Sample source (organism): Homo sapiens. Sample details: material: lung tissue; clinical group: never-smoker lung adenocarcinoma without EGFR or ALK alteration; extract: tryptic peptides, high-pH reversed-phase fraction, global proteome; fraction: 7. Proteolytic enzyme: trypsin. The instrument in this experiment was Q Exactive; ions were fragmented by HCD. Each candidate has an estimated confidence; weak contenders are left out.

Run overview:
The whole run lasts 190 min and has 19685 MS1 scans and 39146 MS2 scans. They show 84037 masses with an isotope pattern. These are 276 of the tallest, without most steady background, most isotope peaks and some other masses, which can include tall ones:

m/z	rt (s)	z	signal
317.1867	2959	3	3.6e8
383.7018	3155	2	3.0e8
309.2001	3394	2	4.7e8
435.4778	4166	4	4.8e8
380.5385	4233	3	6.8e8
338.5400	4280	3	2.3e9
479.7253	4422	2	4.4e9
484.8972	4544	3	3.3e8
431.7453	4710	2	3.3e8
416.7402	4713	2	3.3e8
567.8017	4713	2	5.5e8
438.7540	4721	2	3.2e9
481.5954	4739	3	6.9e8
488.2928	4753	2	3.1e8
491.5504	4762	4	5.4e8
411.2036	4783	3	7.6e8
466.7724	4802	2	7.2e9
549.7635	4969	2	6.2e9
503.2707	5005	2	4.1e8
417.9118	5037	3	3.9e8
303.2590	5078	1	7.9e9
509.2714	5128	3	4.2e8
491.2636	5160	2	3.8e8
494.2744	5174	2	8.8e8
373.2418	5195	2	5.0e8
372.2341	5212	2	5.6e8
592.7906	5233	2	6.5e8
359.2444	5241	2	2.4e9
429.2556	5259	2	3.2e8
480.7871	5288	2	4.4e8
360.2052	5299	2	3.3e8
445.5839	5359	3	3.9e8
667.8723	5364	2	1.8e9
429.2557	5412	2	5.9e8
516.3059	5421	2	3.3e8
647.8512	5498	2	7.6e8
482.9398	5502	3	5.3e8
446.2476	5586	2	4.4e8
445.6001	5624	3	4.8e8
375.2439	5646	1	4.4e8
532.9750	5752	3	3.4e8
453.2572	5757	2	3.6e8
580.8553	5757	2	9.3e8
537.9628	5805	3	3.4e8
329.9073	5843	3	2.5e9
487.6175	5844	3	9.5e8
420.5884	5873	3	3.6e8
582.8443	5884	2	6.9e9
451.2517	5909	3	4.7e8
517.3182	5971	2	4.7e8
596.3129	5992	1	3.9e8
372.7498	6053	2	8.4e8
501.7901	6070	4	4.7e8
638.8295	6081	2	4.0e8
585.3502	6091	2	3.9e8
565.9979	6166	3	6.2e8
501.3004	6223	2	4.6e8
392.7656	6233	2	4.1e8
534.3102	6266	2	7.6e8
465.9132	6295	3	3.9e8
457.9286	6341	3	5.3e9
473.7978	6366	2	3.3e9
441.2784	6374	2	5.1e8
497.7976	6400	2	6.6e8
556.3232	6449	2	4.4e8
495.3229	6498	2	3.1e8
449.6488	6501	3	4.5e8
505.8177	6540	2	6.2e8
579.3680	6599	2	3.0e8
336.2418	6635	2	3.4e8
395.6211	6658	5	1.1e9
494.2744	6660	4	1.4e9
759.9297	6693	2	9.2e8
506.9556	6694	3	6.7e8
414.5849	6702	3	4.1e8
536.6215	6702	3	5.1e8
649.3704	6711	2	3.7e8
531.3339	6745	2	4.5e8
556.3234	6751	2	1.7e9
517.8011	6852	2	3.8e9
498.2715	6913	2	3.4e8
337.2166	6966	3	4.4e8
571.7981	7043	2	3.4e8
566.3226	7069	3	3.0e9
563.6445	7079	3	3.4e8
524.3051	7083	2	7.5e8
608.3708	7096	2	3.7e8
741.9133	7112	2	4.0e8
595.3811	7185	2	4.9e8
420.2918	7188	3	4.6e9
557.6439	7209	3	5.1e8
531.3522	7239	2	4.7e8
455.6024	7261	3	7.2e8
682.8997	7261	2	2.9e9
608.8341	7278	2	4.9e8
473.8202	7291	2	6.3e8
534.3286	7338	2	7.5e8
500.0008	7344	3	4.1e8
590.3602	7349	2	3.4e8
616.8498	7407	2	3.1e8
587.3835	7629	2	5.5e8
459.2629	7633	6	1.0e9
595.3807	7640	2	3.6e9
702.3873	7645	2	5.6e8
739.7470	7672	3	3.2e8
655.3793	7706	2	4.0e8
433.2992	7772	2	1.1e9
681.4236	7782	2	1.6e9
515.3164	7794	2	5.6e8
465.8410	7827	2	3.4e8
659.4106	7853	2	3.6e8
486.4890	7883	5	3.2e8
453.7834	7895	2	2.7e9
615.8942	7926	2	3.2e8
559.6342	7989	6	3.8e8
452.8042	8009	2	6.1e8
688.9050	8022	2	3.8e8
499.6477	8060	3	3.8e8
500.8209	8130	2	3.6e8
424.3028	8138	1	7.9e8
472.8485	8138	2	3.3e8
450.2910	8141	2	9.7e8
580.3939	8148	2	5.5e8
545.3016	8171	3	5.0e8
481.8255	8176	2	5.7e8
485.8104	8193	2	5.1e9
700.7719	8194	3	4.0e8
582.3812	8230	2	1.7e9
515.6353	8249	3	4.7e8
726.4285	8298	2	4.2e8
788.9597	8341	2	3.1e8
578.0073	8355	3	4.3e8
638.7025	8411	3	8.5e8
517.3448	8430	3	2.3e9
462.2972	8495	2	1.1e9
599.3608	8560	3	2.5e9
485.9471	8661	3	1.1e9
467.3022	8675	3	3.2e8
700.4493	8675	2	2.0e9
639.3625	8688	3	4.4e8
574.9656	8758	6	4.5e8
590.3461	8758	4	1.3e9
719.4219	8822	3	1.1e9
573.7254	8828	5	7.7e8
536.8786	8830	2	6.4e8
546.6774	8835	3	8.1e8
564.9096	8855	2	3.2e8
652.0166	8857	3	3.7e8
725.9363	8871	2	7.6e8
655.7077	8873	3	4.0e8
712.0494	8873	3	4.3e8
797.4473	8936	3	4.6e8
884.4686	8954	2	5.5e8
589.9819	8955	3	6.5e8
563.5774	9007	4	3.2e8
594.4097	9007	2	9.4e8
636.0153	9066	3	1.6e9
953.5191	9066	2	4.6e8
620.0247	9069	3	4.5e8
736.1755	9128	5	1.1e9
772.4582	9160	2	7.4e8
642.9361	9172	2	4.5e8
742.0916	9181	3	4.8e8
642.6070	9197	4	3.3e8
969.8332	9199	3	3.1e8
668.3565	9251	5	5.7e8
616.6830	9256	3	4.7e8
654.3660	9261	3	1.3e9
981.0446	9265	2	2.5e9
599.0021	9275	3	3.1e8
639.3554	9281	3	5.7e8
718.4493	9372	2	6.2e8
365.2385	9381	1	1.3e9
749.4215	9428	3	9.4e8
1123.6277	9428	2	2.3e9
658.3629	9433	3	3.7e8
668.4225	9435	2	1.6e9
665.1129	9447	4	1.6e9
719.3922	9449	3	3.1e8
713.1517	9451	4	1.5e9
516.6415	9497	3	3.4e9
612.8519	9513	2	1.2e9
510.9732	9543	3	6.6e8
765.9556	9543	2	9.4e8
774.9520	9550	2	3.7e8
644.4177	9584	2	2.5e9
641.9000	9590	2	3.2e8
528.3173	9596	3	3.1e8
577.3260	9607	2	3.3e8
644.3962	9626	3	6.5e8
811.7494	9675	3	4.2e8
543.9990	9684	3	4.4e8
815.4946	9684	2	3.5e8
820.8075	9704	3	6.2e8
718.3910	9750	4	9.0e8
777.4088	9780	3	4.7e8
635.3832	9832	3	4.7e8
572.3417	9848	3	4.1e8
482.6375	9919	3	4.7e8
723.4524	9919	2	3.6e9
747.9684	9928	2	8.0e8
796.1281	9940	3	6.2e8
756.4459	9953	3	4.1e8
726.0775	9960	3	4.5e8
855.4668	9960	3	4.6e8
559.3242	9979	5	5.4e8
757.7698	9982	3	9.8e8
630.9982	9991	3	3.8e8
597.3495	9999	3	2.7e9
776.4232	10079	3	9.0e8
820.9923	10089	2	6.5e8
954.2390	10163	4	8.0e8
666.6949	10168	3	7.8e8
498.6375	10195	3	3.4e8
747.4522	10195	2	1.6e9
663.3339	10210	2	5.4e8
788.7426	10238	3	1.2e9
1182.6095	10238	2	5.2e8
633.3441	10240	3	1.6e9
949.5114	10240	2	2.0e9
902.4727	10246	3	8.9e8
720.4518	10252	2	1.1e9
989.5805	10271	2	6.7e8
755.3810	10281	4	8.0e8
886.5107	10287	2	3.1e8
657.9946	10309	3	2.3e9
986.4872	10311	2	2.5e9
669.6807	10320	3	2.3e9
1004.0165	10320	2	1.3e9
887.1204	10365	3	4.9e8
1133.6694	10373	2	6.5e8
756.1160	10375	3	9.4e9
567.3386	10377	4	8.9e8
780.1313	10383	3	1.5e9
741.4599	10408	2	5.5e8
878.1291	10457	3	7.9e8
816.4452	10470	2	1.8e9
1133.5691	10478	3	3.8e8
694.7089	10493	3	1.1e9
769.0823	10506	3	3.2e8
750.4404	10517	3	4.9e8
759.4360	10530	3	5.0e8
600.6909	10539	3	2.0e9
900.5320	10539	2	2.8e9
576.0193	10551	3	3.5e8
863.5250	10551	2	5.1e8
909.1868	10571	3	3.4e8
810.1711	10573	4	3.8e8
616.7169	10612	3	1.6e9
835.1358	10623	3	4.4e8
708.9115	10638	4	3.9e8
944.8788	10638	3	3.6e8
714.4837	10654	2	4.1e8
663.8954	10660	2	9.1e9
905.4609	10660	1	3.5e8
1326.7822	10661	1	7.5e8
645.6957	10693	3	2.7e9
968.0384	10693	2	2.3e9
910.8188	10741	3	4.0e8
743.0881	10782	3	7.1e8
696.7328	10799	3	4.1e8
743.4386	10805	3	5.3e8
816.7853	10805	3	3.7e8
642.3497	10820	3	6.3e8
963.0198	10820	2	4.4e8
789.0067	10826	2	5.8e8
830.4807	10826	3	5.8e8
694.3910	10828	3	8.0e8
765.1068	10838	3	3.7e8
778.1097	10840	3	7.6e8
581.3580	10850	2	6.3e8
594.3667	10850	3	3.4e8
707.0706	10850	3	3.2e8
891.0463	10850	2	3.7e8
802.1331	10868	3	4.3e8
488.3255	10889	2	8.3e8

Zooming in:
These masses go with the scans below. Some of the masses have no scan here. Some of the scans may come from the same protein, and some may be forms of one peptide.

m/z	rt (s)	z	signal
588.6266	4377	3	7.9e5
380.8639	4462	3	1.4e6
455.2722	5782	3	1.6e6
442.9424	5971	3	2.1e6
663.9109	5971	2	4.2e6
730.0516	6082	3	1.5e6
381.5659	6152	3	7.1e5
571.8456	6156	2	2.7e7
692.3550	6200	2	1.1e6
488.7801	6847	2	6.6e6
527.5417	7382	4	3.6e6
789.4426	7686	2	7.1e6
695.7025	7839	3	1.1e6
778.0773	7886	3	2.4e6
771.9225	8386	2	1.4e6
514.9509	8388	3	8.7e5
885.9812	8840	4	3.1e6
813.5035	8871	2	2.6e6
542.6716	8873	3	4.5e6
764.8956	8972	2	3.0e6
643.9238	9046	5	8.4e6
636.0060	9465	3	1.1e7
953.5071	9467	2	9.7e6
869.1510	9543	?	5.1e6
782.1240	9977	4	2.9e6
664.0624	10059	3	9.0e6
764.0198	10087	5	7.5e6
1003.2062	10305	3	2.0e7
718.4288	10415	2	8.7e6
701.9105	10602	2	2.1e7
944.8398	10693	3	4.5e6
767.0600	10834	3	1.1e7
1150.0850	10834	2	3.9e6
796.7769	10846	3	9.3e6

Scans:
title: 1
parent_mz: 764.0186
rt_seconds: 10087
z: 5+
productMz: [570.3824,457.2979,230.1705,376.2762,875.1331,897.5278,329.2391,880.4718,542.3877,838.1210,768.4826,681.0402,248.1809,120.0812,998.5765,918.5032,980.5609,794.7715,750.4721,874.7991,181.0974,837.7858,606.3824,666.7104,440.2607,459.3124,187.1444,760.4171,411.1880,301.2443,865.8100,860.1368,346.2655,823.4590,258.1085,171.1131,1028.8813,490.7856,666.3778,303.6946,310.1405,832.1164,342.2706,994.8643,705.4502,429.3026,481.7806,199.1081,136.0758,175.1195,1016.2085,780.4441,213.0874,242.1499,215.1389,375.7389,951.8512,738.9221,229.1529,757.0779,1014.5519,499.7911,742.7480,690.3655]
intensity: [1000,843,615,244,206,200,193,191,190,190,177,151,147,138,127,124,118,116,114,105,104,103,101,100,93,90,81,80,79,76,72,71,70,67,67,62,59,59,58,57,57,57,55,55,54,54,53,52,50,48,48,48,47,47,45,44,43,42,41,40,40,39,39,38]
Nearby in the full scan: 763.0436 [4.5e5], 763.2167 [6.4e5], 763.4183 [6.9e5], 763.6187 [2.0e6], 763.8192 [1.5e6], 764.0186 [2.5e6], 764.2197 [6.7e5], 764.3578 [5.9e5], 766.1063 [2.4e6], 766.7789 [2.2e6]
Assignment: [TMT6plex]-VQLPTETLQELLDLHRDSEREAIEVFM[Oxidation]K[TMT6plex] with an M+2 precursor
Confidence: highly likely, 85%
Protein: Guanylate-binding protein 2 (GBP2, P32456)
Peak identities:
b(3)	570.38
b(2)	457.30
cleaved tag	230.17
y(1)	376.28
b(6)	897.53
b(1)	329.24
a(3)	542.39
b(5)	768.48
F immonium	120.08
b(7)	998.58
b(15)++	980.56
b(5)-H2O	750.47
internal PT-H2O	181.10
y(3)-CH4SO	606.38
y(2)-CH4SO	459.31
internal TL-CO	187.14
a(1)	301.24
internal QE	258.11
internal PT-CO	171.11
y(4)-CH4SO	705.45
a(2)	429.30
internal PT	199.11
internal QL	242.15
internal TL	215.14

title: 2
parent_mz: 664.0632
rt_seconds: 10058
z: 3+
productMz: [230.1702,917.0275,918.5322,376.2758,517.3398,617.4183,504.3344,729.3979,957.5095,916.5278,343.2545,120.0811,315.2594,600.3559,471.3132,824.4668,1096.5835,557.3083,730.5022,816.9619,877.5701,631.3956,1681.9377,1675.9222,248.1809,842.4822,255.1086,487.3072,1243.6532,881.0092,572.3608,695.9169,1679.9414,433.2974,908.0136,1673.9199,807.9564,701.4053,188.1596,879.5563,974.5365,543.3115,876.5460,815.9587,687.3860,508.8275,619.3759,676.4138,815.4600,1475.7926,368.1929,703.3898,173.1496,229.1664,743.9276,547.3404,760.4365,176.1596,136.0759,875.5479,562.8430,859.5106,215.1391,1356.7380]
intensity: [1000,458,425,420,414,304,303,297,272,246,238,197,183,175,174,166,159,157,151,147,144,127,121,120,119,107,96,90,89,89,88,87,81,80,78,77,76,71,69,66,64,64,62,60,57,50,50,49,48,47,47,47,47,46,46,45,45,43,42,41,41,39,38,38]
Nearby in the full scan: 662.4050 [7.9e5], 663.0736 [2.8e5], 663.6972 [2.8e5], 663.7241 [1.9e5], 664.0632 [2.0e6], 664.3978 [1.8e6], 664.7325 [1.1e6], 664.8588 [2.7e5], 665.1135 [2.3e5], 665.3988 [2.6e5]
Assignment: [TMT6plex]-IQEELDRFLLQK[TMT6plex]
Confidence: almost certain, 99%
Protein: R3H and coiled-coil domain-containing protein 1 (R3HCC1, Q9Y3T6)
Peak identities:
cleaved tag	230.17
y(1)	376.28
y(6)++	517.34
y(3)	617.42
y(2)	504.33
b(4)	729.40
b(6)	957.51
b(1)	343.25
F immonium	120.08
a(1)	315.26
b(3)	600.36
b(2)	471.31
y(11)++	824.47
b(7)-NH3	1096.58
b(7)++	557.31
y(4)	730.50
y(5)	877.57
y(8)++	631.40
b(5)	842.48
y(2)-NH3	487.31
b(8)-NH3	1243.65
a(3)	572.36
y(9)++	695.92
b(11)++	807.96
a(4)	701.41
y(11)-NH3++	815.96
b(9)++	687.39
y(6)-NH3++	508.83
y(11)-H2O++	815.46
b(10)++	743.93
y(10)++	760.44
b(9)-NH3	1356.74

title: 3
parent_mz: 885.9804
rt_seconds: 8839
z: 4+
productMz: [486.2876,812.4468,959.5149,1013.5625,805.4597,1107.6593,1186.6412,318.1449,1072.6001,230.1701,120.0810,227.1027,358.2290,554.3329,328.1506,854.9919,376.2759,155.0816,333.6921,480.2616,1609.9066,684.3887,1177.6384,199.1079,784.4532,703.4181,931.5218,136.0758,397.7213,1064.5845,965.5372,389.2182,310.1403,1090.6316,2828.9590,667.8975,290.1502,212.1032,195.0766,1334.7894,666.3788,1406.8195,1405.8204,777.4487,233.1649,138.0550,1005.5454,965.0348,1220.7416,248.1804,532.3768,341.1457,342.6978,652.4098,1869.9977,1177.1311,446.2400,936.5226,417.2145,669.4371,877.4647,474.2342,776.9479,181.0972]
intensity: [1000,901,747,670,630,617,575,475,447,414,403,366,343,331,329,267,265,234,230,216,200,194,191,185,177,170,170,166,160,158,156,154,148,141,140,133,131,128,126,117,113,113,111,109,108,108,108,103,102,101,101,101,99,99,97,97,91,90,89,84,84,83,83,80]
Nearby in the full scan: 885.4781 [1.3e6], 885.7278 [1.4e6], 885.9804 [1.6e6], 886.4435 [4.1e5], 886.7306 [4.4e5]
Assignment: [TMT6plex]-QQPTQFINPETPGYVGFANLPNQVHRK[TMT6plex] with an M+2 precursor
Confidence: almost certain, 99%
Protein: Septin-2 (SEPTIN2, Q15019)
Peak identities:
b(2)	486.29
b(5)	812.45
b(6)	959.51
y(16)++	1013.56
y(12)++	805.46
y(7)	1107.66
b(8)	1186.64
internal PGY	318.14
b(7)	1072.60
cleaved tag	230.17
F immonium	120.08
internal PE	227.10
b(1)	358.23
y(7)++	554.33
internal PET	328.15
y(13)++	854.99
y(1)	376.28
internal PG	155.08
y(12)	1609.91
b(4)	684.39
y(19)++ iso1	1177.64
internal PT	199.11
a(5)	784.45
y(10)++	703.42
a(6)	931.52
Y immonium	136.08
y(15)++ iso1	965.54
internal QFI	389.22
internal PET-H2O	310.14
y(7)-NH3	1090.63
y(9)++	667.90
internal NP	212.10
y(9)	1334.79
b(4)-H2O	666.38
y(10) iso1	1406.82
y(10)	1405.82
y(11)++ iso1	777.45
y(15)++	965.03
y(8)	1220.74
y(2)	532.38
internal NPE	341.15
y(3)-NH3	652.41
y(19)++	1177.13
internal FANL	446.24
y(14)++	936.52
internal PGYV	417.21
y(3)	669.44
internal PTQF	474.23
y(11)++	776.95
internal PT-H2O	181.10

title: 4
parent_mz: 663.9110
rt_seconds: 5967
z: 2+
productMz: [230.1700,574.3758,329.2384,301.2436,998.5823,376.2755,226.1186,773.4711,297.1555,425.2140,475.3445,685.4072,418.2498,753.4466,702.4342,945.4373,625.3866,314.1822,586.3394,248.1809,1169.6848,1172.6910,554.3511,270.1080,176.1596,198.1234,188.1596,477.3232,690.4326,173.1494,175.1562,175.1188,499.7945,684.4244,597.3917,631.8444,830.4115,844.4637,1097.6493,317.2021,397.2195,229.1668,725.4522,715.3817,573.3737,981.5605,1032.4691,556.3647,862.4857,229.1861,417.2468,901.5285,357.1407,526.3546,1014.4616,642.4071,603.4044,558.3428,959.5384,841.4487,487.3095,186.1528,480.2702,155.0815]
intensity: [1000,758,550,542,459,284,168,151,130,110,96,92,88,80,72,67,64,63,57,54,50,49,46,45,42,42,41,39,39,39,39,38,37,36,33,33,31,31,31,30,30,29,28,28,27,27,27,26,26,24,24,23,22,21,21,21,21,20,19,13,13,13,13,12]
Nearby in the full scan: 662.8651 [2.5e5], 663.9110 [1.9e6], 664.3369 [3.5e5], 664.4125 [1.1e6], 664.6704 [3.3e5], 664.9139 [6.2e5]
Assignment: [TMT6plex]-VPQAQPTK[TMT6plex]
Confidence: almost certain, 99%
Protein: Double-stranded RNA-binding protein Staufen homolog 1 (STAU1, O95793)
Peak identities:
cleaved tag	230.17
y(3)	574.38
b(1)	329.24
a(1)	301.24
y(7)	998.58
y(1)	376.28
internal PQ	226.12
y(5)	773.47
internal PQA	297.16
internal PQAQ	425.21
y(4)-NH3	685.41
b(5)	753.45
y(4)	702.43
b(4)	625.39
b(3)	554.35
internal PQ-CO	198.12
y(2)	477.32
y(7)++	499.79
y(4)-H2O	684.42
a(4)	597.39
a(5)	725.45
y(7)-NH3	981.56
y(3)-H2O	556.36
y(6)	901.53
a(3)	526.35

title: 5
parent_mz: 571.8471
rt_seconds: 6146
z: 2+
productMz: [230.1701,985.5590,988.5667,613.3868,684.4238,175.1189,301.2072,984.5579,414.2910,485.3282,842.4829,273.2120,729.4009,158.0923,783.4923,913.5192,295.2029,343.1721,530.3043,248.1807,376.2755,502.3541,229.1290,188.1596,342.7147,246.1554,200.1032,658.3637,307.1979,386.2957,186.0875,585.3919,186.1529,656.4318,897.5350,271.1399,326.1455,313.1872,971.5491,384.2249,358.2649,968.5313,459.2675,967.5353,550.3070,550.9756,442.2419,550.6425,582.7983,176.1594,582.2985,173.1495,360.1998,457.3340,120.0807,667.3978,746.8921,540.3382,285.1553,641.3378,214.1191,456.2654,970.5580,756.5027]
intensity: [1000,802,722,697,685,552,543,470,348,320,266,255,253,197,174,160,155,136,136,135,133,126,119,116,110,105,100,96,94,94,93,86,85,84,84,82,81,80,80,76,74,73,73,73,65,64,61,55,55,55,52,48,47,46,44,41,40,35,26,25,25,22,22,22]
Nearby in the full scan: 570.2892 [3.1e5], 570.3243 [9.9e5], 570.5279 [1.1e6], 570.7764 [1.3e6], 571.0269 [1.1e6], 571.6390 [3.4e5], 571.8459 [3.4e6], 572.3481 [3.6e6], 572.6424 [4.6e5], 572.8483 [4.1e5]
Assignment: [TMT6plex]-ALAQAVNAR
Confidence: almost certain, 99%
Protein: Ubiquitin-like modifier-activating enzyme 1 (UBA1, P22314)
Peak identities:
cleaved tag	230.17
b(4)	613.39
b(5)	684.42
y(1)	175.12
b(1)	301.21
b(2)	414.29
b(3)	485.33
y(8)	842.48
a(1)	273.21
y(7)	729.40
y(1)-NH3	158.09
b(6)	783.49
y(3)-NH3	343.17
y(5)	530.30
y(2)-NH3	229.13
y(2)	246.16
internal AQ	200.10
y(6)	658.36
a(2)	386.30
internal NA	186.09
a(4)	585.39
a(5)	656.43
b(7)	897.54
internal AQA	271.14
internal LAQ	313.19
internal LAQA	384.22
y(4)	459.27
y(4)-NH3	442.24
y(3)	360.20
a(3)	457.33
b(5)-NH3	667.40
internal AVN	285.16
y(6)-NH3	641.34
internal VN	214.12

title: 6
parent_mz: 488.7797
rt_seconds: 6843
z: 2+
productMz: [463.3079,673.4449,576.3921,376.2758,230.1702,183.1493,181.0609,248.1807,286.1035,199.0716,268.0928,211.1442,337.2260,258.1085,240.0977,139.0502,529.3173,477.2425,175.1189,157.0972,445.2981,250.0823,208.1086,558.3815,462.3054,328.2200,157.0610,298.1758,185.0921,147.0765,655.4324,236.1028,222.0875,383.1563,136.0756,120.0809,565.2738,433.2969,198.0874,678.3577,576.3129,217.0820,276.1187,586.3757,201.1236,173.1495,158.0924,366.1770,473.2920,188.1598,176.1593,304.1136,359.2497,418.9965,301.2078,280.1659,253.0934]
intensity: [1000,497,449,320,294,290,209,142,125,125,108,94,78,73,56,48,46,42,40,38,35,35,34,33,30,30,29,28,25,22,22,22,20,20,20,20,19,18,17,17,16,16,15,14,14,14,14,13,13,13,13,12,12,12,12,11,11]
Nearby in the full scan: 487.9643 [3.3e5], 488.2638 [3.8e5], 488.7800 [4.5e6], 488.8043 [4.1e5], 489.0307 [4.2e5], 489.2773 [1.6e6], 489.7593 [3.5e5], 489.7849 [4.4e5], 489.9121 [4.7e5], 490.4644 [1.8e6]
Assignment: [Acetyl]-SSSPLSK[TMT6plex]
Confidence: highly likely, 95%
Not ruled out: [Acetyl]-SSSPISK[TMT6plex] (less likely, 5%)
The I/L forms fit the peaks equally well.
Protein: Ubiquitin-like modifier-activating enzyme 1 (UBA1, P22314) (or a close relative)
Peak identities, assuming the first:
y(2)	463.31
y(4)	673.44
y(3)	576.39
y(1)	376.28
cleaved tag	230.17
internal PL-CO	183.15
b(3)-H2O	286.10
b(2)-H2O	199.07
internal PL	211.14
y(4)++	337.23
internal SP-CO	157.10
y(2)-H2O	445.30
y(3)-H2O	558.38
y(4)-H2O++	328.22
internal SPL	298.18
internal SP	185.09
y(4)-H2O	655.43
b(4)-H2O	383.16
b(2)	217.08
a(3)	276.12
internal LS	201.12
b(3)	304.11
y(1)-NH3	359.25
internal SPL-H2O	280.17

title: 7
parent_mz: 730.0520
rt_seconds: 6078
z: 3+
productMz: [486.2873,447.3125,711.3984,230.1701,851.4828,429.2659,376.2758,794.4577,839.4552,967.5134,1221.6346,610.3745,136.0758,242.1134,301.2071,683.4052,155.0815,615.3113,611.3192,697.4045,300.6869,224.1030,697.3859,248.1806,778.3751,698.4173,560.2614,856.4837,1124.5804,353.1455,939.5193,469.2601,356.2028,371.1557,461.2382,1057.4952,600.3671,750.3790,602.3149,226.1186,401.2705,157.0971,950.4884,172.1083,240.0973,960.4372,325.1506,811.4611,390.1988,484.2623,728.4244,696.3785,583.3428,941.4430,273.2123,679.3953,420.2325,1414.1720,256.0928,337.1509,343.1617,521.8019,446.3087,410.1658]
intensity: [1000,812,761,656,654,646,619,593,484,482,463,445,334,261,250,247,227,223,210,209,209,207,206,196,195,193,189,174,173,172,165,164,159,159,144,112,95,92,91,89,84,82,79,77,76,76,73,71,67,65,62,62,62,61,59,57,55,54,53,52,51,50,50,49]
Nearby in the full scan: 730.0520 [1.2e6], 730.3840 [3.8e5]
Assignment: [TMT6plex]-AQGPQQQPGSEGPSYAK[TMT6plex]
Confidence: almost certain, 99%
Protein: Mitochondrial import inner membrane translocase subunit TIM50 (TIMM50, Q3ZCQ8)
Peak identities:
b(3)	486.29
y(2)	447.31
b(5)	711.40
cleaved tag	230.17
y(6)	851.48
b(2)	429.27
y(1)	376.28
y(5)	794.46
b(6)	839.46
b(7)	967.51
y(10)	1221.63
y(3)	610.37
Y immonium	136.08
internal PGS	242.11
b(1)	301.21
a(5)	683.41
internal GP	155.08
y(10)++	611.32
y(4)	697.40
internal PGS-H2O	224.10
y(9)	1124.58
a(7)	939.52
b(3)-NH3	469.26
internal PGSE	371.16
y(10)-H2O++	602.31
internal PQ	226.12
a(2)	401.27
b(7)-NH3	950.49
a(6)	811.46
b(4)	583.34
a(1)	273.21
y(4)-H2O	679.40

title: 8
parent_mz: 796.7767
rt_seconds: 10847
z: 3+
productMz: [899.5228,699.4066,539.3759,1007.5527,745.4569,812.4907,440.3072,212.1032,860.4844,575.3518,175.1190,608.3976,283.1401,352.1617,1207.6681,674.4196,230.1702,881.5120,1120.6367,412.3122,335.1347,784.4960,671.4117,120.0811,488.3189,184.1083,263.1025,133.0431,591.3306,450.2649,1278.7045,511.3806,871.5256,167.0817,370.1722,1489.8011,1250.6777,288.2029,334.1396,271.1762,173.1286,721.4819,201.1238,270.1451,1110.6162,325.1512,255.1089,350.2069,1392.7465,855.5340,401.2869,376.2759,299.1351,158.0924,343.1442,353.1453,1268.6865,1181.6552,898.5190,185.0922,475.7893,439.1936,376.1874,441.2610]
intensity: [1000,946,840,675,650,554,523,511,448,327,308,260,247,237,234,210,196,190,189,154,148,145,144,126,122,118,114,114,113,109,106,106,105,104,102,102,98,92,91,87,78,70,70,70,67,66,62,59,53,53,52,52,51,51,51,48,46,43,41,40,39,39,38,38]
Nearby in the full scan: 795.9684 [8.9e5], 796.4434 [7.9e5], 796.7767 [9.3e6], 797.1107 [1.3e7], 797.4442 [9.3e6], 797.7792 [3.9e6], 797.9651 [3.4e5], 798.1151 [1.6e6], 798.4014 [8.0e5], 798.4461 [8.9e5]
Assignment: [TMT6plex]-PLVC[Carbamidomethyl]ISPNASLFDAVSSLIR
Confidence: almost certain, 99%
Protein: 5'-AMP-activated protein kinase subunit gamma-1 (PRKAG1, P54619)
Peak identities:
b(6)	899.52
b(4)	699.41
b(3)	539.38
y(9)	1007.55
y(7)	745.46
b(5)	812.49
b(2)	440.31
internal PN	212.10
y(8)	860.48
y(5)	575.35
y(1)	175.12
internal PNA	283.14
y(11)	1207.67
y(6)	674.42
cleaved tag	230.17
b(6)-H2O	881.51
y(10)	1120.64
a(2)	412.31
a(5)	784.50
a(4)	671.41
F immonium	120.08
y(4)	488.32
internal PN-CO	184.11
internal FD	263.10
C(cam) immonium	133.04
y(12)	1278.70
a(3)	511.38
a(6)	871.53
internal SP-H2O	167.08
internal SPNA	370.17
y(14)	1489.80
b(10)-H2O	1250.68
y(2)	288.20
internal FDA	334.14
y(2)-NH3	271.18
internal IS-CO	173.13
internal IS	201.12
b(8)	1110.62
y(13)	1392.75
y(3)	401.29
internal SPN	299.14
y(1)-NH3	158.09
b(10)	1268.69
b(9)	1181.66
internal SP	185.09
internal LFD	376.19

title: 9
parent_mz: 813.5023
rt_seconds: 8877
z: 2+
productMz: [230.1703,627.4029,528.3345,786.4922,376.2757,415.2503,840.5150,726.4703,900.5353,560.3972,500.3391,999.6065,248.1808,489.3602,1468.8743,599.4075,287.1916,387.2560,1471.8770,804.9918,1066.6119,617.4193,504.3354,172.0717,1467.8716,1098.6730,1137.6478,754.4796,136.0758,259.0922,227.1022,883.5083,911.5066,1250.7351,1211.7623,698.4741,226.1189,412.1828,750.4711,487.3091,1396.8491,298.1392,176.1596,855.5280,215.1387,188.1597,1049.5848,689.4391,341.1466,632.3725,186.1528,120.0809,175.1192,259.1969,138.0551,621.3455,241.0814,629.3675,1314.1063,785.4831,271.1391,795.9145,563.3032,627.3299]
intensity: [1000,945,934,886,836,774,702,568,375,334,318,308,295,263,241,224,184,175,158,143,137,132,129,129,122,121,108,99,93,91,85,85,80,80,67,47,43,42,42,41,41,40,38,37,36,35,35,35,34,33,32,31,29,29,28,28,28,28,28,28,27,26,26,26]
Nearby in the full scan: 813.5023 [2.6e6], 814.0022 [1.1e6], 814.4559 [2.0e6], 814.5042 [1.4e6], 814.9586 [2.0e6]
Assignment: [TMT6plex]-GQLVVNPEALK[TMT6plex]
Confidence: almost certain, 99%
Protein: Guanylate-binding protein 2 (GBP2, P32456)
Peak identities:
cleaved tag	230.17
b(4)	627.40
b(3)	528.33
y(5)	786.49
y(1)	376.28
b(2)	415.25
b(6)	840.52
b(5)	726.47
y(6)	900.54
y(3)	560.40
a(3)	500.34
y(7)	999.61
y(2)	489.36
a(4)	599.41
b(1)	287.19
a(2)	387.26
p-NH3++	804.99
b(8)	1066.61
y(8)	1098.67
b(9)	1137.65
internal PE	227.10
y(6)-NH3	883.51
b(10)	1250.74
y(9)	1211.76
a(5)	698.47
internal NPEA	412.18
internal PEA	298.14
b(8)-NH3	1049.58
y(4)	689.44
internal NPE	341.15
a(1)	259.20

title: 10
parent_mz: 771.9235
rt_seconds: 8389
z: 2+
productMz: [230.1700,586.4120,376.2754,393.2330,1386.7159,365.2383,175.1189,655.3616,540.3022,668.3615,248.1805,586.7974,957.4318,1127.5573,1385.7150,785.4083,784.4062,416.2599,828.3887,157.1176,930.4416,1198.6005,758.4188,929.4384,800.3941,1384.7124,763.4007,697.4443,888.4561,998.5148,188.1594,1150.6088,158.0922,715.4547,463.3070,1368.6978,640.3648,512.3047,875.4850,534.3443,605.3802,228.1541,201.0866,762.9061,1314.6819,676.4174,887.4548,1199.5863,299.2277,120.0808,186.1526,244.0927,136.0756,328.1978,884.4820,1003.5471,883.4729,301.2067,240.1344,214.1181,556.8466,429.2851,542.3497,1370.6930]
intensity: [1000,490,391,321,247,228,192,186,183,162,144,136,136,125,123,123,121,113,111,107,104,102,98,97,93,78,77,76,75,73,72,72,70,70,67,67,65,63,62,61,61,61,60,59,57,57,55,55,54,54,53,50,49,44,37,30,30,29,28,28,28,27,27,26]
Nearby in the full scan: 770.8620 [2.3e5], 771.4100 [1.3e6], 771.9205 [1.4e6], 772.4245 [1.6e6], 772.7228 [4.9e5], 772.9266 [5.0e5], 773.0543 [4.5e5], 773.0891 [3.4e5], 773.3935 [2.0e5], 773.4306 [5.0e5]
Assignment: [TMT6plex]-YFQC[Carbamidomethyl]EPLK[TMT6plex]
Confidence: almost certain, 99%
Protein: CAP-Gly domain-containing linker protein 1 (CLIP1, P30622)
Peak identities:
cleaved tag	230.17
y(3)	586.41
y(1)	376.28
b(1)	393.23
a(1)	365.24
b(2)	540.30
b(3)	668.36
b(5)	957.43
b(4)	828.39
a(5) iso1	930.44
a(5)	929.44
a(4)	800.39
y(4)-H2O	697.44
y(7)	1150.61
y(4)	715.45
a(3)	640.36
a(2)	512.30
y(5)	875.49
F immonium	120.08
Y immonium	136.08
y(6)	1003.55

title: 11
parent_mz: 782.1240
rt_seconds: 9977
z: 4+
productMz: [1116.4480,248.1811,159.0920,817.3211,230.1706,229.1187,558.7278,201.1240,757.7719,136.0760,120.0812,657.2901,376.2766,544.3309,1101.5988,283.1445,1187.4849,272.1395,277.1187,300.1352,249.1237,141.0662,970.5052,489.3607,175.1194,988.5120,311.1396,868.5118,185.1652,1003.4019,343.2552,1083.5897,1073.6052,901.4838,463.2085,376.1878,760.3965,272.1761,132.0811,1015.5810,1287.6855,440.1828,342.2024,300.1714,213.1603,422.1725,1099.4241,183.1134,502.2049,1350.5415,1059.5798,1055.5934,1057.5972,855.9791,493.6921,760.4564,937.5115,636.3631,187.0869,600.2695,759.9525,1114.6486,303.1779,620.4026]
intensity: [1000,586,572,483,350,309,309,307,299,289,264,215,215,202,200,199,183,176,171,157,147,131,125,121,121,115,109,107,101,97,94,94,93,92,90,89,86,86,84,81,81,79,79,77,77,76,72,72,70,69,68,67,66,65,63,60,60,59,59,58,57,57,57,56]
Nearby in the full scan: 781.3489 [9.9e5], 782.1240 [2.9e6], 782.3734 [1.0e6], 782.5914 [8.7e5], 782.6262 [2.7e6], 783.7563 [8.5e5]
Assignment: [TMT6plex]-EVIQSDSLWLVEFYAP[Oxidation]WC[Carbamidomethyl]GHC[Carbamidomethyl]QR
Confidence: highly likely, 90%
Protein: Protein disulfide-isomerase A6 (PDIA6, Q15084)
Peak identities:
y(8)	1116.45
W immonium	159.09
y(6)	817.32
cleaved tag	230.17
internal VE	229.12
y(8)++	558.73
internal SL	201.12
Y immonium	136.08
F immonium	120.08
y(5)	657.29
b(8)	1101.60
internal FY-CO	283.14
y(9)	1187.48
internal P[Oxidation]W-CO	272.14
internal EF	277.12
internal P[Oxidation]W	300.14
internal EF-CO	249.12
b(7)-H2O	970.51
y(1)	175.12
b(7)	988.51
internal FY	311.14
internal VI-CO	185.17
y(7)	1003.40
b(8)-H2O	1083.59
a(8)	1073.61
b(6)	901.48
y(3)	463.21
internal VEF	376.19
internal LW-CO	272.18
b(9)	1287.69
internal EFY	440.18
internal LVE	342.20
internal LW	300.17
internal VI	213.16
internal EFY-H2O	422.17
y(8)-NH3	1099.42
internal SL-H2O	183.11
y(7)++	502.20
y(10)	1350.54
y(7)-NH3++	493.69
y(4)	600.27
y(2)	303.18

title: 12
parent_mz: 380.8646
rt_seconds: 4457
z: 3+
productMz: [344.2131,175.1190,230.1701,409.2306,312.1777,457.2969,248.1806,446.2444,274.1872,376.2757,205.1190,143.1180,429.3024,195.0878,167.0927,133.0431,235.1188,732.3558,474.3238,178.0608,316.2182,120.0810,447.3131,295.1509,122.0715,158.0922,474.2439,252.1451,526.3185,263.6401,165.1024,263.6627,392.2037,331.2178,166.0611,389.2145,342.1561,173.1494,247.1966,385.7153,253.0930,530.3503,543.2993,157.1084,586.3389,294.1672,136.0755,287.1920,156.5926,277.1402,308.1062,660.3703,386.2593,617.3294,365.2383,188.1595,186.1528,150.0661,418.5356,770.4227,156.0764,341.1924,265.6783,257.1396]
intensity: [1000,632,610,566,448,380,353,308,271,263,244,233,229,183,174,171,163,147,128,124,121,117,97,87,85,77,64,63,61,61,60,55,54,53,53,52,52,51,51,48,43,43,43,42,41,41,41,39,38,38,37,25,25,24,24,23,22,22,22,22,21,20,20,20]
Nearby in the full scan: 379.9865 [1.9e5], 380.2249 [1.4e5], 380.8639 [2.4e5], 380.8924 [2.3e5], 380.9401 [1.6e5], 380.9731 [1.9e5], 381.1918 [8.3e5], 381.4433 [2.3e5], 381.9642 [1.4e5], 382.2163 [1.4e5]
Assignment: [TMT6plex]-NLC[Carbamidomethyl]DPHR
Confidence: almost certain, 99%
Protein: Nitric oxide synthase 3 (NOS3, P29474)
Peak identities:
b(1)	344.21
y(1)	175.12
cleaved tag	230.17
y(3)	409.23
y(2)	312.18
b(2)	457.30
y(3)++	205.12
a(2)	429.30
C(cam) immonium	133.04
internal PH	235.12
b(4)	732.36
a(1)	316.22
y(2)-NH3	295.15
y(1)-NH3	158.09
y(3)-NH3	392.20
y(1)-H2O	157.11
y(2)-H2O	294.17
y(2)++	156.59
b(3)	617.33

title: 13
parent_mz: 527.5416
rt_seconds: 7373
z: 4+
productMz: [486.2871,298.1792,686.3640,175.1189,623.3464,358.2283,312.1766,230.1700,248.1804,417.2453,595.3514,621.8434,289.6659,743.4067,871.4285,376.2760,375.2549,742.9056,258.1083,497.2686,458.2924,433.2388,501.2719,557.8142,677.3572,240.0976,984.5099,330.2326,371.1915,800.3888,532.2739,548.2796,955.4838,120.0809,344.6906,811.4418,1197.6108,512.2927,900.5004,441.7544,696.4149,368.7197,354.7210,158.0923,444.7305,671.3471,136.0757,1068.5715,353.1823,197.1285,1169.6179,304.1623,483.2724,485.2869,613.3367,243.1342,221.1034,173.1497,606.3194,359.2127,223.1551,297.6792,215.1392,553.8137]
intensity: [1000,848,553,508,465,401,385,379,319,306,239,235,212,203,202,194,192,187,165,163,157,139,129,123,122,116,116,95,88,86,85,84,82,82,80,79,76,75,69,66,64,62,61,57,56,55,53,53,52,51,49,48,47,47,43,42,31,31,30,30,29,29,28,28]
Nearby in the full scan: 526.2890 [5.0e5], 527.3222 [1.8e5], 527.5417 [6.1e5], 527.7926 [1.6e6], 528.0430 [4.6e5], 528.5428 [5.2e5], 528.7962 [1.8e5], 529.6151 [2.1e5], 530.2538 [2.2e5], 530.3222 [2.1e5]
Assignment: [TMT6plex]-QQHIEQLLAERDLER
Confidence: almost certain, 99%
Protein: CAP-Gly domain-containing linker protein 1 (CLIP1, P30622) (or a close relative)
Peak identities:
b(2)	486.29
y(11)++	686.36
y(1)	175.12
b(3)	623.35
b(1)	358.23
b(3)++	312.18
cleaved tag	230.17
y(3)	417.25
a(3)	595.35
y(10)++	621.84
y(12)++ iso1	743.41
y(7)-NH3	871.43
y(12)++	742.91
internal EQ	258.11
b(6)++	497.27
a(2)	458.29
b(5)++	433.24
y(8)++	501.27
y(9)++	557.81
y(11)-H2O++	677.36
internal EQ-H2O	240.10
y(8)-NH3	984.51
a(1)	330.23
internal IEQ	371.19
y(6)-NH3	800.39
y(4)	532.27
y(5)++	344.69
y(13)++	811.44
b(4)++	368.72
y(1)-NH3	158.09
y(7)++	444.73
y(5)-NH3	671.35
internal IEQ-H2O	353.18
y(2)	304.16
internal IE	243.13
b(3)-NH3	606.32
internal IE-CO	215.14
b(7)++	553.81

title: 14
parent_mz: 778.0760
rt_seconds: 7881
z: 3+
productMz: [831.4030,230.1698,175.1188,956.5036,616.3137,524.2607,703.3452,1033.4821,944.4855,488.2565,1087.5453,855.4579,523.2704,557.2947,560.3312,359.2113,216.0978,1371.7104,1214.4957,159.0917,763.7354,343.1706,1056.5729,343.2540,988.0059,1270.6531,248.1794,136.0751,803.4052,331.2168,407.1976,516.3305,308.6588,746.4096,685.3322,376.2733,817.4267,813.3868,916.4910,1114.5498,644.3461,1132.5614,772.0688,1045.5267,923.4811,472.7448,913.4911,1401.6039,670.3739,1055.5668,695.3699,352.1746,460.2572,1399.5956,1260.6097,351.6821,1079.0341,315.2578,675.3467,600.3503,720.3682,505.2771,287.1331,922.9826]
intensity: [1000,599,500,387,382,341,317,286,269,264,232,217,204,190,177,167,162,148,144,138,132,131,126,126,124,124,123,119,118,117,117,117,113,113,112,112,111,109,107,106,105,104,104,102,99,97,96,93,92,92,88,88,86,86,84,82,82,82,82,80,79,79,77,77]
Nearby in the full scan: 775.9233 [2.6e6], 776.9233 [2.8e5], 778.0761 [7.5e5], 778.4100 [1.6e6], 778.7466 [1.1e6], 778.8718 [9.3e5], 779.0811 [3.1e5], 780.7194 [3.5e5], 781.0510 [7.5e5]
Assignment: [TMT6plex]-EEQSQITSQVTGQIGWRR
Confidence: almost certain, 99%
Protein: AP-2 complex subunit mu (AP2M1, Q96CW1)
Peak identities:
b(5)	831.40
cleaved tag	230.17
y(1)	175.12
y(8)-NH3	956.50
b(3)	616.31
b(4)	703.35
b(6)	944.49
b(2)	488.26
y(7)-NH3	855.46
y(4)-NH3	557.29
b(1)	359.21
internal QS	216.10
y(12)-NH3	1371.71
W immonium	159.09
y(11)-NH3	1270.65
a(5)	803.41
y(2)	331.22
b(4)-H2O	685.33
b(5)-H2O	813.39
a(6)	916.49
b(8)-H2O	1114.55
y(11)++	644.35
b(8)	1132.56
p-H2O+++	772.07
b(7)	1045.53
y(16)++ iso1	923.48
y(5)-NH3	670.37
y(9)-NH3	1055.57
a(2)	460.26
b(9)	1260.61
a(4)	675.35
internal TGQ	287.13
y(16)++	922.98

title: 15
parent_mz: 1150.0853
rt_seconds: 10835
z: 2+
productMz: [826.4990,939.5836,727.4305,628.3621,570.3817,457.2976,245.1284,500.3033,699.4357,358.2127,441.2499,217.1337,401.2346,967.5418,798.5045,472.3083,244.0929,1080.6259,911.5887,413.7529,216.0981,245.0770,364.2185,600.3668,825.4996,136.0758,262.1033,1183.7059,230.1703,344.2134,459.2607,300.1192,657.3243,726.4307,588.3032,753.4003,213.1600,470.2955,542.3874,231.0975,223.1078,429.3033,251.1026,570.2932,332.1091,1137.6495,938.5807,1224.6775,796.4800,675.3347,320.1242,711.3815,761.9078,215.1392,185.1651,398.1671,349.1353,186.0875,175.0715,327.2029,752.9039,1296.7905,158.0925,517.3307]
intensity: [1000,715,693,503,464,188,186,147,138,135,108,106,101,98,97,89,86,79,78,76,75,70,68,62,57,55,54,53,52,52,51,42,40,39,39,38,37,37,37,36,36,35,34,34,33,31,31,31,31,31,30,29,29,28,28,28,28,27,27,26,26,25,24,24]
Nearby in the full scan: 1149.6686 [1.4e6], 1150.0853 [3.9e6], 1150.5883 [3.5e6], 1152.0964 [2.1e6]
Assignment: [TMT6plex]-GNVQVVIPFLTESYSSSQD
Confidence: almost certain, 98%
Protein: Ubiquitin-like modifier-activating enzyme 1 (UBA1, P22314)
Peak identities:
b(6)	826.50
b(7)	939.58
b(5)	727.43
b(4)	628.36
internal PF	245.13
b(3)	500.30
a(5)	699.44
internal IPF	358.21
internal PF-CO	217.13
b(2)	401.23
a(6)	798.50
a(3)	472.31
y(2)-H2O	244.09
a(7)	911.59
internal SQ	216.10
y(2)-NH3	245.08
a(4)	600.37
Y immonium	136.08
y(2)	262.10
b(9)	1183.71
cleaved tag	230.17
internal PFLT	459.26
internal PFLTE	588.30
internal VI	213.16
internal TE	231.10
internal SY-CO	223.11
internal SY	251.10
y(3)-NH3	332.11
internal PFLTES	675.33
internal LT	215.14
internal VI-CO	185.17
y(3)	349.14
internal SS	175.07
internal VQV	327.20
b(10)	1296.79

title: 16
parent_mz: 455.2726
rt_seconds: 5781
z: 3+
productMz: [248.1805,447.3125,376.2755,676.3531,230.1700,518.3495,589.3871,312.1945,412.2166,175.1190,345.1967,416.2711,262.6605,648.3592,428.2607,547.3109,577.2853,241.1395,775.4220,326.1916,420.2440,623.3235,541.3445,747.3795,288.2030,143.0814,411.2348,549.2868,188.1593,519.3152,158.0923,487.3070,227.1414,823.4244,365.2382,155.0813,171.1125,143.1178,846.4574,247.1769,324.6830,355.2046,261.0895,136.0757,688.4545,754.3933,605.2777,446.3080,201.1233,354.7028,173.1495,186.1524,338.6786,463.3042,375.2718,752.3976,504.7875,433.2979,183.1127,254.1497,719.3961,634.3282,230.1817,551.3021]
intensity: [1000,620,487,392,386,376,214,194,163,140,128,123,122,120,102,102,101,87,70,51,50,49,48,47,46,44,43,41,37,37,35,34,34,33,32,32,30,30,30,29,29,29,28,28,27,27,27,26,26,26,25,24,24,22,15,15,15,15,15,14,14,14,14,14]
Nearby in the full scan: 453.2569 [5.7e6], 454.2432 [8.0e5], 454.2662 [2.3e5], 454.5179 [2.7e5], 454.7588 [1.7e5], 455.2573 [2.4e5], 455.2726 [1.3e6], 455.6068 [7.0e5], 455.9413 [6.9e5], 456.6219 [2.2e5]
Assignment: [TMT6plex]-VSMEVAAAK[TMT6plex]
Confidence: almost certain, 99%
Protein: 1-acyl-sn-glycerol-3-phosphate acyltransferase gamma (AGPAT3, Q9NRZ7)
Peak identities:
y(2)	447.31
y(1)	376.28
b(4)	676.35
cleaved tag	230.17
y(3)	518.35
y(4)	589.39
b(2)	416.27
a(4)	648.36
b(3)	547.31
b(5)	775.42
a(3)	519.32
b(6)	846.46
y(5)	688.45

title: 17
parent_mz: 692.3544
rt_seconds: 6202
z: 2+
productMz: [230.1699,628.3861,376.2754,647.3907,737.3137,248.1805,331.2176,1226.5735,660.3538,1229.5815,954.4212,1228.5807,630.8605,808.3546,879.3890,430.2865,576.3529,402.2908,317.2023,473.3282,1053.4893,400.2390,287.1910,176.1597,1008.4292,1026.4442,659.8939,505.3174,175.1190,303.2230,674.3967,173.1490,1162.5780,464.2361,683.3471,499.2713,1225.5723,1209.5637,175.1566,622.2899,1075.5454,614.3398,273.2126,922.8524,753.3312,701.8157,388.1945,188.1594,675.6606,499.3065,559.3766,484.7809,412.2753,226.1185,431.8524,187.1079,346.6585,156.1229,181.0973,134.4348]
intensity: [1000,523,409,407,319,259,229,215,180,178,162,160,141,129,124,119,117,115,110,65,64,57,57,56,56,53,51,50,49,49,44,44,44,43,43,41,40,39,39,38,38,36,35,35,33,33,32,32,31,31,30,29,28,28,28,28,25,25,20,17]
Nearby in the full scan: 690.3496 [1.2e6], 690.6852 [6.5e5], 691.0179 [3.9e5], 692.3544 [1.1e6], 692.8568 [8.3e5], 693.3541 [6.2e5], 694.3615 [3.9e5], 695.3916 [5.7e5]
Assignment: [TMT6plex]-C[Carbamidomethyl]EAM[Oxidation]AAEK[TMT6plex]
Confidence: highly likely, 95%
Protein: Vesicle transport protein USE1 (USE1, Q9NZ43)
Peak identities:
cleaved tag	230.17
y(1)	376.28
y(4)	647.39
b(4)	737.31
p-CH4SO++	660.35
b(5)	808.35
b(6)	879.39
y(3)	576.35
b(7)	1008.43
y(2)	505.32
p-H2O++	683.35

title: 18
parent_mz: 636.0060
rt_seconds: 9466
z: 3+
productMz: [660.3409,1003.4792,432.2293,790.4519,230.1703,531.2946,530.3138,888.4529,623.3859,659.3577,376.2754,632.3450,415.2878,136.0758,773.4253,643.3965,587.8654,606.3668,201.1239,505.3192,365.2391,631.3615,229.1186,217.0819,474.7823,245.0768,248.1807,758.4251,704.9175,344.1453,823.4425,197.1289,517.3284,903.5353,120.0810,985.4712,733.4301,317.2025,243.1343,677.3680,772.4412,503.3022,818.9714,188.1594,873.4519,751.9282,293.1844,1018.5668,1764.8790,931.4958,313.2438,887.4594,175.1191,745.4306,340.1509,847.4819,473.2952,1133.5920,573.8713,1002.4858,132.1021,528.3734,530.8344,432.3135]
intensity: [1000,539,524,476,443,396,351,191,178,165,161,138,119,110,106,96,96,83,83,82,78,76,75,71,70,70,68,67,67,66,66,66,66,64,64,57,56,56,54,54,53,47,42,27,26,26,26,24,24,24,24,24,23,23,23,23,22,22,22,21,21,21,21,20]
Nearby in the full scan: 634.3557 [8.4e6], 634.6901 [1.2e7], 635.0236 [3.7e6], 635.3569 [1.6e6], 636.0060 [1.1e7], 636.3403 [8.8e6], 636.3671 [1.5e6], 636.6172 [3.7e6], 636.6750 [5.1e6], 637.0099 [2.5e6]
Assignment: [TMT6plex]-SDVELDDLGK[TMT6plex]DEL
Confidence: almost certain, 99%
Protein: Protein disulfide-isomerase A6 (PDIA6, Q15084)
Peak identities:
b(4)	660.34
b(7)	1003.48
b(2)	432.23
y(5)	790.45
cleaved tag	230.17
b(3)	531.29
internal GK[TMT6plex]D	530.31
b(6)	888.45
internal GK[TMT6plex]DE	659.36
a(4)	632.35
internal GK[TMT6plex]	415.29
b(5)	773.43
internal DLGK[TMT6plex]	643.40
internal VE-CO	201.12
internal VE	229.12
internal DE-CO	217.08
internal DE	245.08
internal DVE	344.15
b(11)++	823.44
y(6)	903.54
b(7)-H2O	985.47
y(4)	733.43
b(1)	317.20
y(2)-H2O	243.13
y(5)-H2O	772.44
a(3)	503.30
y(7)	1018.57
a(5)	745.43
internal K[TMT6plex]D	473.30
y(8)	1133.59
y(1)	132.10
internal LGK[TMT6plex]	528.37

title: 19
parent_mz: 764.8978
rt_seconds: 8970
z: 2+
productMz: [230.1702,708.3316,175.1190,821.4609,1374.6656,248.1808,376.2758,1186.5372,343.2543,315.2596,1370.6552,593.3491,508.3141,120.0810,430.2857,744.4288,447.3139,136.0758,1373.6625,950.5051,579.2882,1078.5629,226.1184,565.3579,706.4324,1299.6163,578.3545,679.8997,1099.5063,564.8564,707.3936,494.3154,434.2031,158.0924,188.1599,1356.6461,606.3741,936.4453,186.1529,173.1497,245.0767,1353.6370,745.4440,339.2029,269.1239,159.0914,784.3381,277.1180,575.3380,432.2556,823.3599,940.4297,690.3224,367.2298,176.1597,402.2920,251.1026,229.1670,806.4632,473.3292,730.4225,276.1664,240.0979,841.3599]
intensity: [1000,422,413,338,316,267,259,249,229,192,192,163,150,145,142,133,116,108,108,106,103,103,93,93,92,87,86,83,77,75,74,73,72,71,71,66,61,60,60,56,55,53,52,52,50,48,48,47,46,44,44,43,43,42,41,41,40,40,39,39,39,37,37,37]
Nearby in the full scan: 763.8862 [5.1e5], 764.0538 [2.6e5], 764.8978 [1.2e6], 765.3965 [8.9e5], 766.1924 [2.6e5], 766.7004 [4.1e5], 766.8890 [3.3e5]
Assignment: [TMT6plex]-ISYIDEQFER
Confidence: almost certain, 99%
Protein: Septin-2 (SEPTIN2, Q15019)
Peak identities:
cleaved tag	230.17
y(5)	708.33
y(1)	175.12
b(5)	821.46
y(9)	1186.54
b(1)	343.25
a(1)	315.26
b(3)	593.35
F immonium	120.08
b(2)	430.29
Y immonium	136.08
b(6)	950.51
y(4)	579.29
b(7)	1078.56
a(3)	565.36
b(4)	706.43
y(8)	1099.51
y(3)-NH3	434.20
y(1)-NH3	158.09
y(7)	936.45
internal DE	245.08
internal FE	277.12
b(3)-H2O	575.34
y(6)	823.36
y(5)-H2O	690.32
a(2)	402.29
internal SY	251.10

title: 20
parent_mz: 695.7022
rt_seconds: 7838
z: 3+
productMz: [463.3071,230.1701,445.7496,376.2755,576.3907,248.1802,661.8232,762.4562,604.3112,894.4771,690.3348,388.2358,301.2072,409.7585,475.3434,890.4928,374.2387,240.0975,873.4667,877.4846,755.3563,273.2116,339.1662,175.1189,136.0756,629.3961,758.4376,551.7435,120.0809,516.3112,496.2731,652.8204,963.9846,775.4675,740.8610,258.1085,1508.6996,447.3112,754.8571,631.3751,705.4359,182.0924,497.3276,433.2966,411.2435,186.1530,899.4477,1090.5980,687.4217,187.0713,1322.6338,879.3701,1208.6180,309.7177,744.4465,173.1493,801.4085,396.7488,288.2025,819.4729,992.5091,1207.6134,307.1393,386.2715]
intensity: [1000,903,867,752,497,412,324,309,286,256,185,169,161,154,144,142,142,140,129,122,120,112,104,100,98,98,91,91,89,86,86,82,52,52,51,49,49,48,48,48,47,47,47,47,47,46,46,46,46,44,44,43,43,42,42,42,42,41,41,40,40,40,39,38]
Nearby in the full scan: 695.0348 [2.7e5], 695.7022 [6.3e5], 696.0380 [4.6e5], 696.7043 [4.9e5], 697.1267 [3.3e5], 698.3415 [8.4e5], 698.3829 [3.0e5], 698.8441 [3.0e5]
Assignment: [TMT6plex]-RFLEDTTDDGELSK[TMT6plex] with an M+1 precursor
Confidence: almost certain, 99%
Protein: Septin-4 (SEPTIN4, O43236)
Peak identities:
y(2)	463.31
cleaved tag	230.17
b(5)++	445.75
y(1)	376.28
y(3)	576.39
b(9)++	661.82
y(5)	762.46
b(8)++	604.31
b(10)++	690.33
b(4)++	388.24
b(5)	890.49
b(5)-NH3	873.47
y(6)	877.48
b(11)++ iso1	755.36
b(3)-NH3	629.40
b(4)-NH3	758.44
F immonium	120.08
b(2)-NH3	516.31
b(6)++	496.27
b(9)-H2O++	652.82
b(4)	775.47
b(11)	1508.70
b(11)++	754.86
y(4)	705.44
y(4)-H2O	687.42
internal GE	187.07
b(9)	1322.63
b(8) iso1	1208.62
y(5)-H2O	744.45
y(7)	992.51
b(8)	1207.61
b(1)	386.27

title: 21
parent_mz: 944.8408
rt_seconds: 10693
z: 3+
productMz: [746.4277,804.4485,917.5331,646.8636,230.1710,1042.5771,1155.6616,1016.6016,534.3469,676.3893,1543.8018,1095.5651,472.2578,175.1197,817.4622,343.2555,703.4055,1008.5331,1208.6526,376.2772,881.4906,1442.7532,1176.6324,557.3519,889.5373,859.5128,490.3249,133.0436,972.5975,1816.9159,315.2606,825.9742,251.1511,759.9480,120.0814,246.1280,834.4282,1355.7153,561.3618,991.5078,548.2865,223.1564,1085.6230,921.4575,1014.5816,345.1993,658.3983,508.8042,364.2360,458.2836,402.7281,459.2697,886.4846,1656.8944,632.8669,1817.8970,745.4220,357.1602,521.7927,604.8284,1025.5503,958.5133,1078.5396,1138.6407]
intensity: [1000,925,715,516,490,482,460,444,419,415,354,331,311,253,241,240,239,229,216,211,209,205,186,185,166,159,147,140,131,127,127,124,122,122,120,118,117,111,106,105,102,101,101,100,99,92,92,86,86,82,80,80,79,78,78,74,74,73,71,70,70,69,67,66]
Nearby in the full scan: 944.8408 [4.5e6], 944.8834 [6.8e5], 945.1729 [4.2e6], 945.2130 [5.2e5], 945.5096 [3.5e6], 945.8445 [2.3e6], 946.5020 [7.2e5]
Assignment: [TMT6plex]-LDK[TMT6plex]AEDQHLVEM[Oxidation]EDTLNK[TMT6plex] with an M+1 precursor
Confidence: about even, 50%
Protein: CAP-Gly domain-containing linker protein 1 (CLIP1, P30622), if the peptide is right
Peak identities:
b(9)-NH3++	746.43
cleaved tag	230.17
y(7)	1095.57
b(1)	343.26
y(1)	376.28
y(2)	490.32
y(13)	1816.92
a(1)	315.26
y(7)++	548.29
b(2)	458.28
y(7)-NH3	1078.54

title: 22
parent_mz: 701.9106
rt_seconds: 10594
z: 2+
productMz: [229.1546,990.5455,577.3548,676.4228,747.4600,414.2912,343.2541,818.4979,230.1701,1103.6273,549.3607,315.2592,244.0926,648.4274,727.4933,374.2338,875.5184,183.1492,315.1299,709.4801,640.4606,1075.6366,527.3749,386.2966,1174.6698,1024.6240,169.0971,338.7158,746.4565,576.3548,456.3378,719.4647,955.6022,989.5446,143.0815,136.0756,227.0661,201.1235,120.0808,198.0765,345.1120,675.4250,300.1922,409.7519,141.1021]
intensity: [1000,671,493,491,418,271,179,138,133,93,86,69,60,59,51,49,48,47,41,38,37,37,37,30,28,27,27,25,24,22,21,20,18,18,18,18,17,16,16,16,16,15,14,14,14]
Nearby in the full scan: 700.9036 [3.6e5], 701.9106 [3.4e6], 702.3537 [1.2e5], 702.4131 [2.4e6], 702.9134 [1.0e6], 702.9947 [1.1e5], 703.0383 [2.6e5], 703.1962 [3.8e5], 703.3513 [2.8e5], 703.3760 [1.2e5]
Assignment: [TMT6plex]-LAYVAAGDLAPI
Confidence: almost certain, 99%
Protein: Ubiquitin-like modifier-activating enzyme 1 (UBA1, P22314)
Peak identities:
y(2)	229.15
b(8)	990.55
b(3)	577.35
b(4)	676.42
b(5)	747.46
b(2)	414.29
b(1)	343.25
b(6)	818.50
cleaved tag	230.17
b(9)	1103.63
a(3)	549.36
a(1)	315.26
internal AGD	244.09
a(4)	648.43
b(7)	875.52
internal AAGD	315.13
a(9)	1075.64
a(2)	386.30
b(10)	1174.67
internal AP	169.10
a(5)	719.46
internal AA	143.08
Y immonium	136.08
y(3)	300.19
internal AP-CO	141.10

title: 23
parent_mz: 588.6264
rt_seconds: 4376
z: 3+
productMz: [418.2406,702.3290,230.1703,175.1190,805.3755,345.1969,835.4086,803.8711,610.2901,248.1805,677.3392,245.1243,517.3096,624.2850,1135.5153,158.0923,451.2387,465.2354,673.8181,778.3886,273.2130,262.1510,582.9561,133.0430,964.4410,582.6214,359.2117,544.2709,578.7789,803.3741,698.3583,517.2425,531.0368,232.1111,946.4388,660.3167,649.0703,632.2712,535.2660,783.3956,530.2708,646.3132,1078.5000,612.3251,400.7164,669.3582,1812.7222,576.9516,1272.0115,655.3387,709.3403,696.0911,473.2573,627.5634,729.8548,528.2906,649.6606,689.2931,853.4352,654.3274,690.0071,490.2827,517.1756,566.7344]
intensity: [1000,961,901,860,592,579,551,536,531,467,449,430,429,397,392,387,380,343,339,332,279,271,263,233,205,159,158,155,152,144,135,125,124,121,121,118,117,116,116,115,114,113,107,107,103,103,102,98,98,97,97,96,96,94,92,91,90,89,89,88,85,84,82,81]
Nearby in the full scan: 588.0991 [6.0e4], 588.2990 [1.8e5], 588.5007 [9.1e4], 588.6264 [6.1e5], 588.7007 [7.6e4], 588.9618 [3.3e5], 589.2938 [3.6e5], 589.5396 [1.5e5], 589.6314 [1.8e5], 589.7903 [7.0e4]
Assignment: [TMT6plex]-ENRGNEGTC[Carbamidomethyl]VGVSR
Confidence: almost certain, 99%
Protein: Probable E3 ubiquitin-protein ligase HERC1 (HERC1, Q15751)
Peak identities:
y(4)	418.24
b(11)++	702.33
cleaved tag	230.17
y(1)	175.12
y(8)	835.41
y(6)	677.34
y(2)-NH3	245.12
y(5)	517.31
b(9)++	624.29
y(11)	1135.52
y(1)-NH3	158.09
b(6)++	465.24
b(10)++	673.82
y(7)	778.39
y(2)	262.15
p-NH3+++	582.96
C(cam) immonium	133.04
y(9)	964.44
p-H2O+++	582.62
b(1)	359.21
b(8)++	544.27
y(9)-H2O	946.44
y(6)-NH3	660.32
b(8)-H2O++	535.27
b(5)-NH3	783.40
y(12)++	646.31
y(10)	1078.50
b(3)-NH3	612.33
b(5)++	400.72
b(4)-NH3	669.36
b(2)	473.26

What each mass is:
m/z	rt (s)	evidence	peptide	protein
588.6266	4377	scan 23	[TMT6plex]-ENRGNEGTC[Carbamidomethyl]VGVSR	HERC1
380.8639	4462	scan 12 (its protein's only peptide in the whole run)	[TMT6plex]-NLC[Carbamidomethyl]DPHR	NOS3 (rests on one peptide)
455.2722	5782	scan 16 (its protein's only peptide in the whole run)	[TMT6plex]-VSMEVAAAK[TMT6plex]	AGPAT3 (rests on one peptide)
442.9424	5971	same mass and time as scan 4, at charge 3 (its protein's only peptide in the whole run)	[TMT6plex]-VPQAQPTK[TMT6plex]	STAU1 (rests on one peptide)
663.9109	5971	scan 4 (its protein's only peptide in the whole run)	[TMT6plex]-VPQAQPTK[TMT6plex]	STAU1 (rests on one peptide)
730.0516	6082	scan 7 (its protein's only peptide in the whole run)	[TMT6plex]-AQGPQQQPGSEGPSYAK[TMT6plex]	TIMM50 (rests on one peptide)
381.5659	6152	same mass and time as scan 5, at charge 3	[TMT6plex]-ALAQAVNAR	UBA1
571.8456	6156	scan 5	[TMT6plex]-ALAQAVNAR	UBA1
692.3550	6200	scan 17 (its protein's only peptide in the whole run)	[TMT6plex]-C[Carbamidomethyl]EAM[Oxidation]AAEK[TMT6plex]	USE1 (rests on one peptide)
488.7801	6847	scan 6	[Acetyl]-SSSPLSK[TMT6plex]	UBA1 (or a close relative)
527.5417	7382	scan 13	[TMT6plex]-QQHIEQLLAERDLER	CLIP1 (or a close relative)
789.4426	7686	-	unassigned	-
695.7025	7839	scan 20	[TMT6plex]-RFLEDTTDDGELSK[TMT6plex] with an M+1 precursor	SEPTIN4
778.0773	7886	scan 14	[TMT6plex]-EEQSQITSQVTGQIGWRR	AP2M1
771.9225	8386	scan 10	[TMT6plex]-YFQC[Carbamidomethyl]EPLK[TMT6plex]	CLIP1
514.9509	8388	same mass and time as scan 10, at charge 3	[TMT6plex]-YFQC[Carbamidomethyl]EPLK[TMT6plex]	CLIP1
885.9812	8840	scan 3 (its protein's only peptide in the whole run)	[TMT6plex]-QQPTQFINPETPGYVGFANLPNQVHRK[TMT6plex] with an M+2 precursor	SEPTIN2 (rests on one peptide)
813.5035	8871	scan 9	[TMT6plex]-GQLVVNPEALK[TMT6plex]	GBP2
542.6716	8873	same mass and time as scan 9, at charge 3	[TMT6plex]-GQLVVNPEALK[TMT6plex]	GBP2
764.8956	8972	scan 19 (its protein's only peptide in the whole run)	[TMT6plex]-ISYIDEQFER	SEPTIN2 (rests on one peptide)
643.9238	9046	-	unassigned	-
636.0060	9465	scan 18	[TMT6plex]-SDVELDDLGK[TMT6plex]DEL	PDIA6
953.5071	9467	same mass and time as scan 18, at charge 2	[TMT6plex]-SDVELDDLGK[TMT6plex]DEL	PDIA6
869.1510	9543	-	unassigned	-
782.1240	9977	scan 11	[TMT6plex]-EVIQSDSLWLVEFYAP[Oxidation]WC[Carbamidomethyl]GHC[Carbamidomethyl]QR	PDIA6
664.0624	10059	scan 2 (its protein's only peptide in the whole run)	[TMT6plex]-IQEELDRFLLQK[TMT6plex]	R3HCC1 (rests on one peptide)
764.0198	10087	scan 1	[TMT6plex]-VQLPTETLQELLDLHRDSEREAIEVFM[Oxidation]K[TMT6plex] with an M+2 precursor	GBP2
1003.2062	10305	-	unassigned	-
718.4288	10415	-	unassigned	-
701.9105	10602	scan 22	[TMT6plex]-LAYVAAGDLAPI	UBA1
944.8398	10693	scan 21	[TMT6plex]-LDK[TMT6plex]AEDQHLVEM[Oxidation]EDTLNK[TMT6plex] with an M+1 precursor (only a guess)	CLIP1, if the peptide is right
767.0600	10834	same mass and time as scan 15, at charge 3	[TMT6plex]-GNVQVVIPFLTESYSSSQD	UBA1
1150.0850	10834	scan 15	[TMT6plex]-GNVQVVIPFLTESYSSSQD	UBA1
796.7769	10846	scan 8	[TMT6plex]-PLVC[Carbamidomethyl]ISPNASLFDAVSSLIR	PRKAG1

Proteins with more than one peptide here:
- Scans 1 and 9: 2 peptides of Guanylate-binding protein 2 (GBP2, P32456). These scans cover residues 19-29 and 341-368 of its 591 residues.
- Scans 3 and 19: 2 peptides of Septin-2 (SEPTIN2, Q15019). These scans cover residues 4-30 and 119-128 of its 361 residues.
- Scans 5, 6, 15 and 22: 4 peptides of Ubiquitin-like modifier-activating enzyme 1 (UBA1, P22314). These scans cover residues 2-8, 360-368, 386-397 and 605-623 of its 1058 residues. 1 of the peptides could also come from a close relative.
- Scans 10 and 13: 2 peptides of CAP-Gly domain-containing linker protein 1 (CLIP1, P30622). These scans cover residues 108-115 and 361-375 of its 1438 residues. 1 of the peptides could also come from a close relative. Scan 21 may belong here too.
- Scans 11 and 18: 2 peptides of Protein disulfide-isomerase A6 (PDIA6, Q15084). These scans cover residues 38-60 and 428-440 of its 440 residues.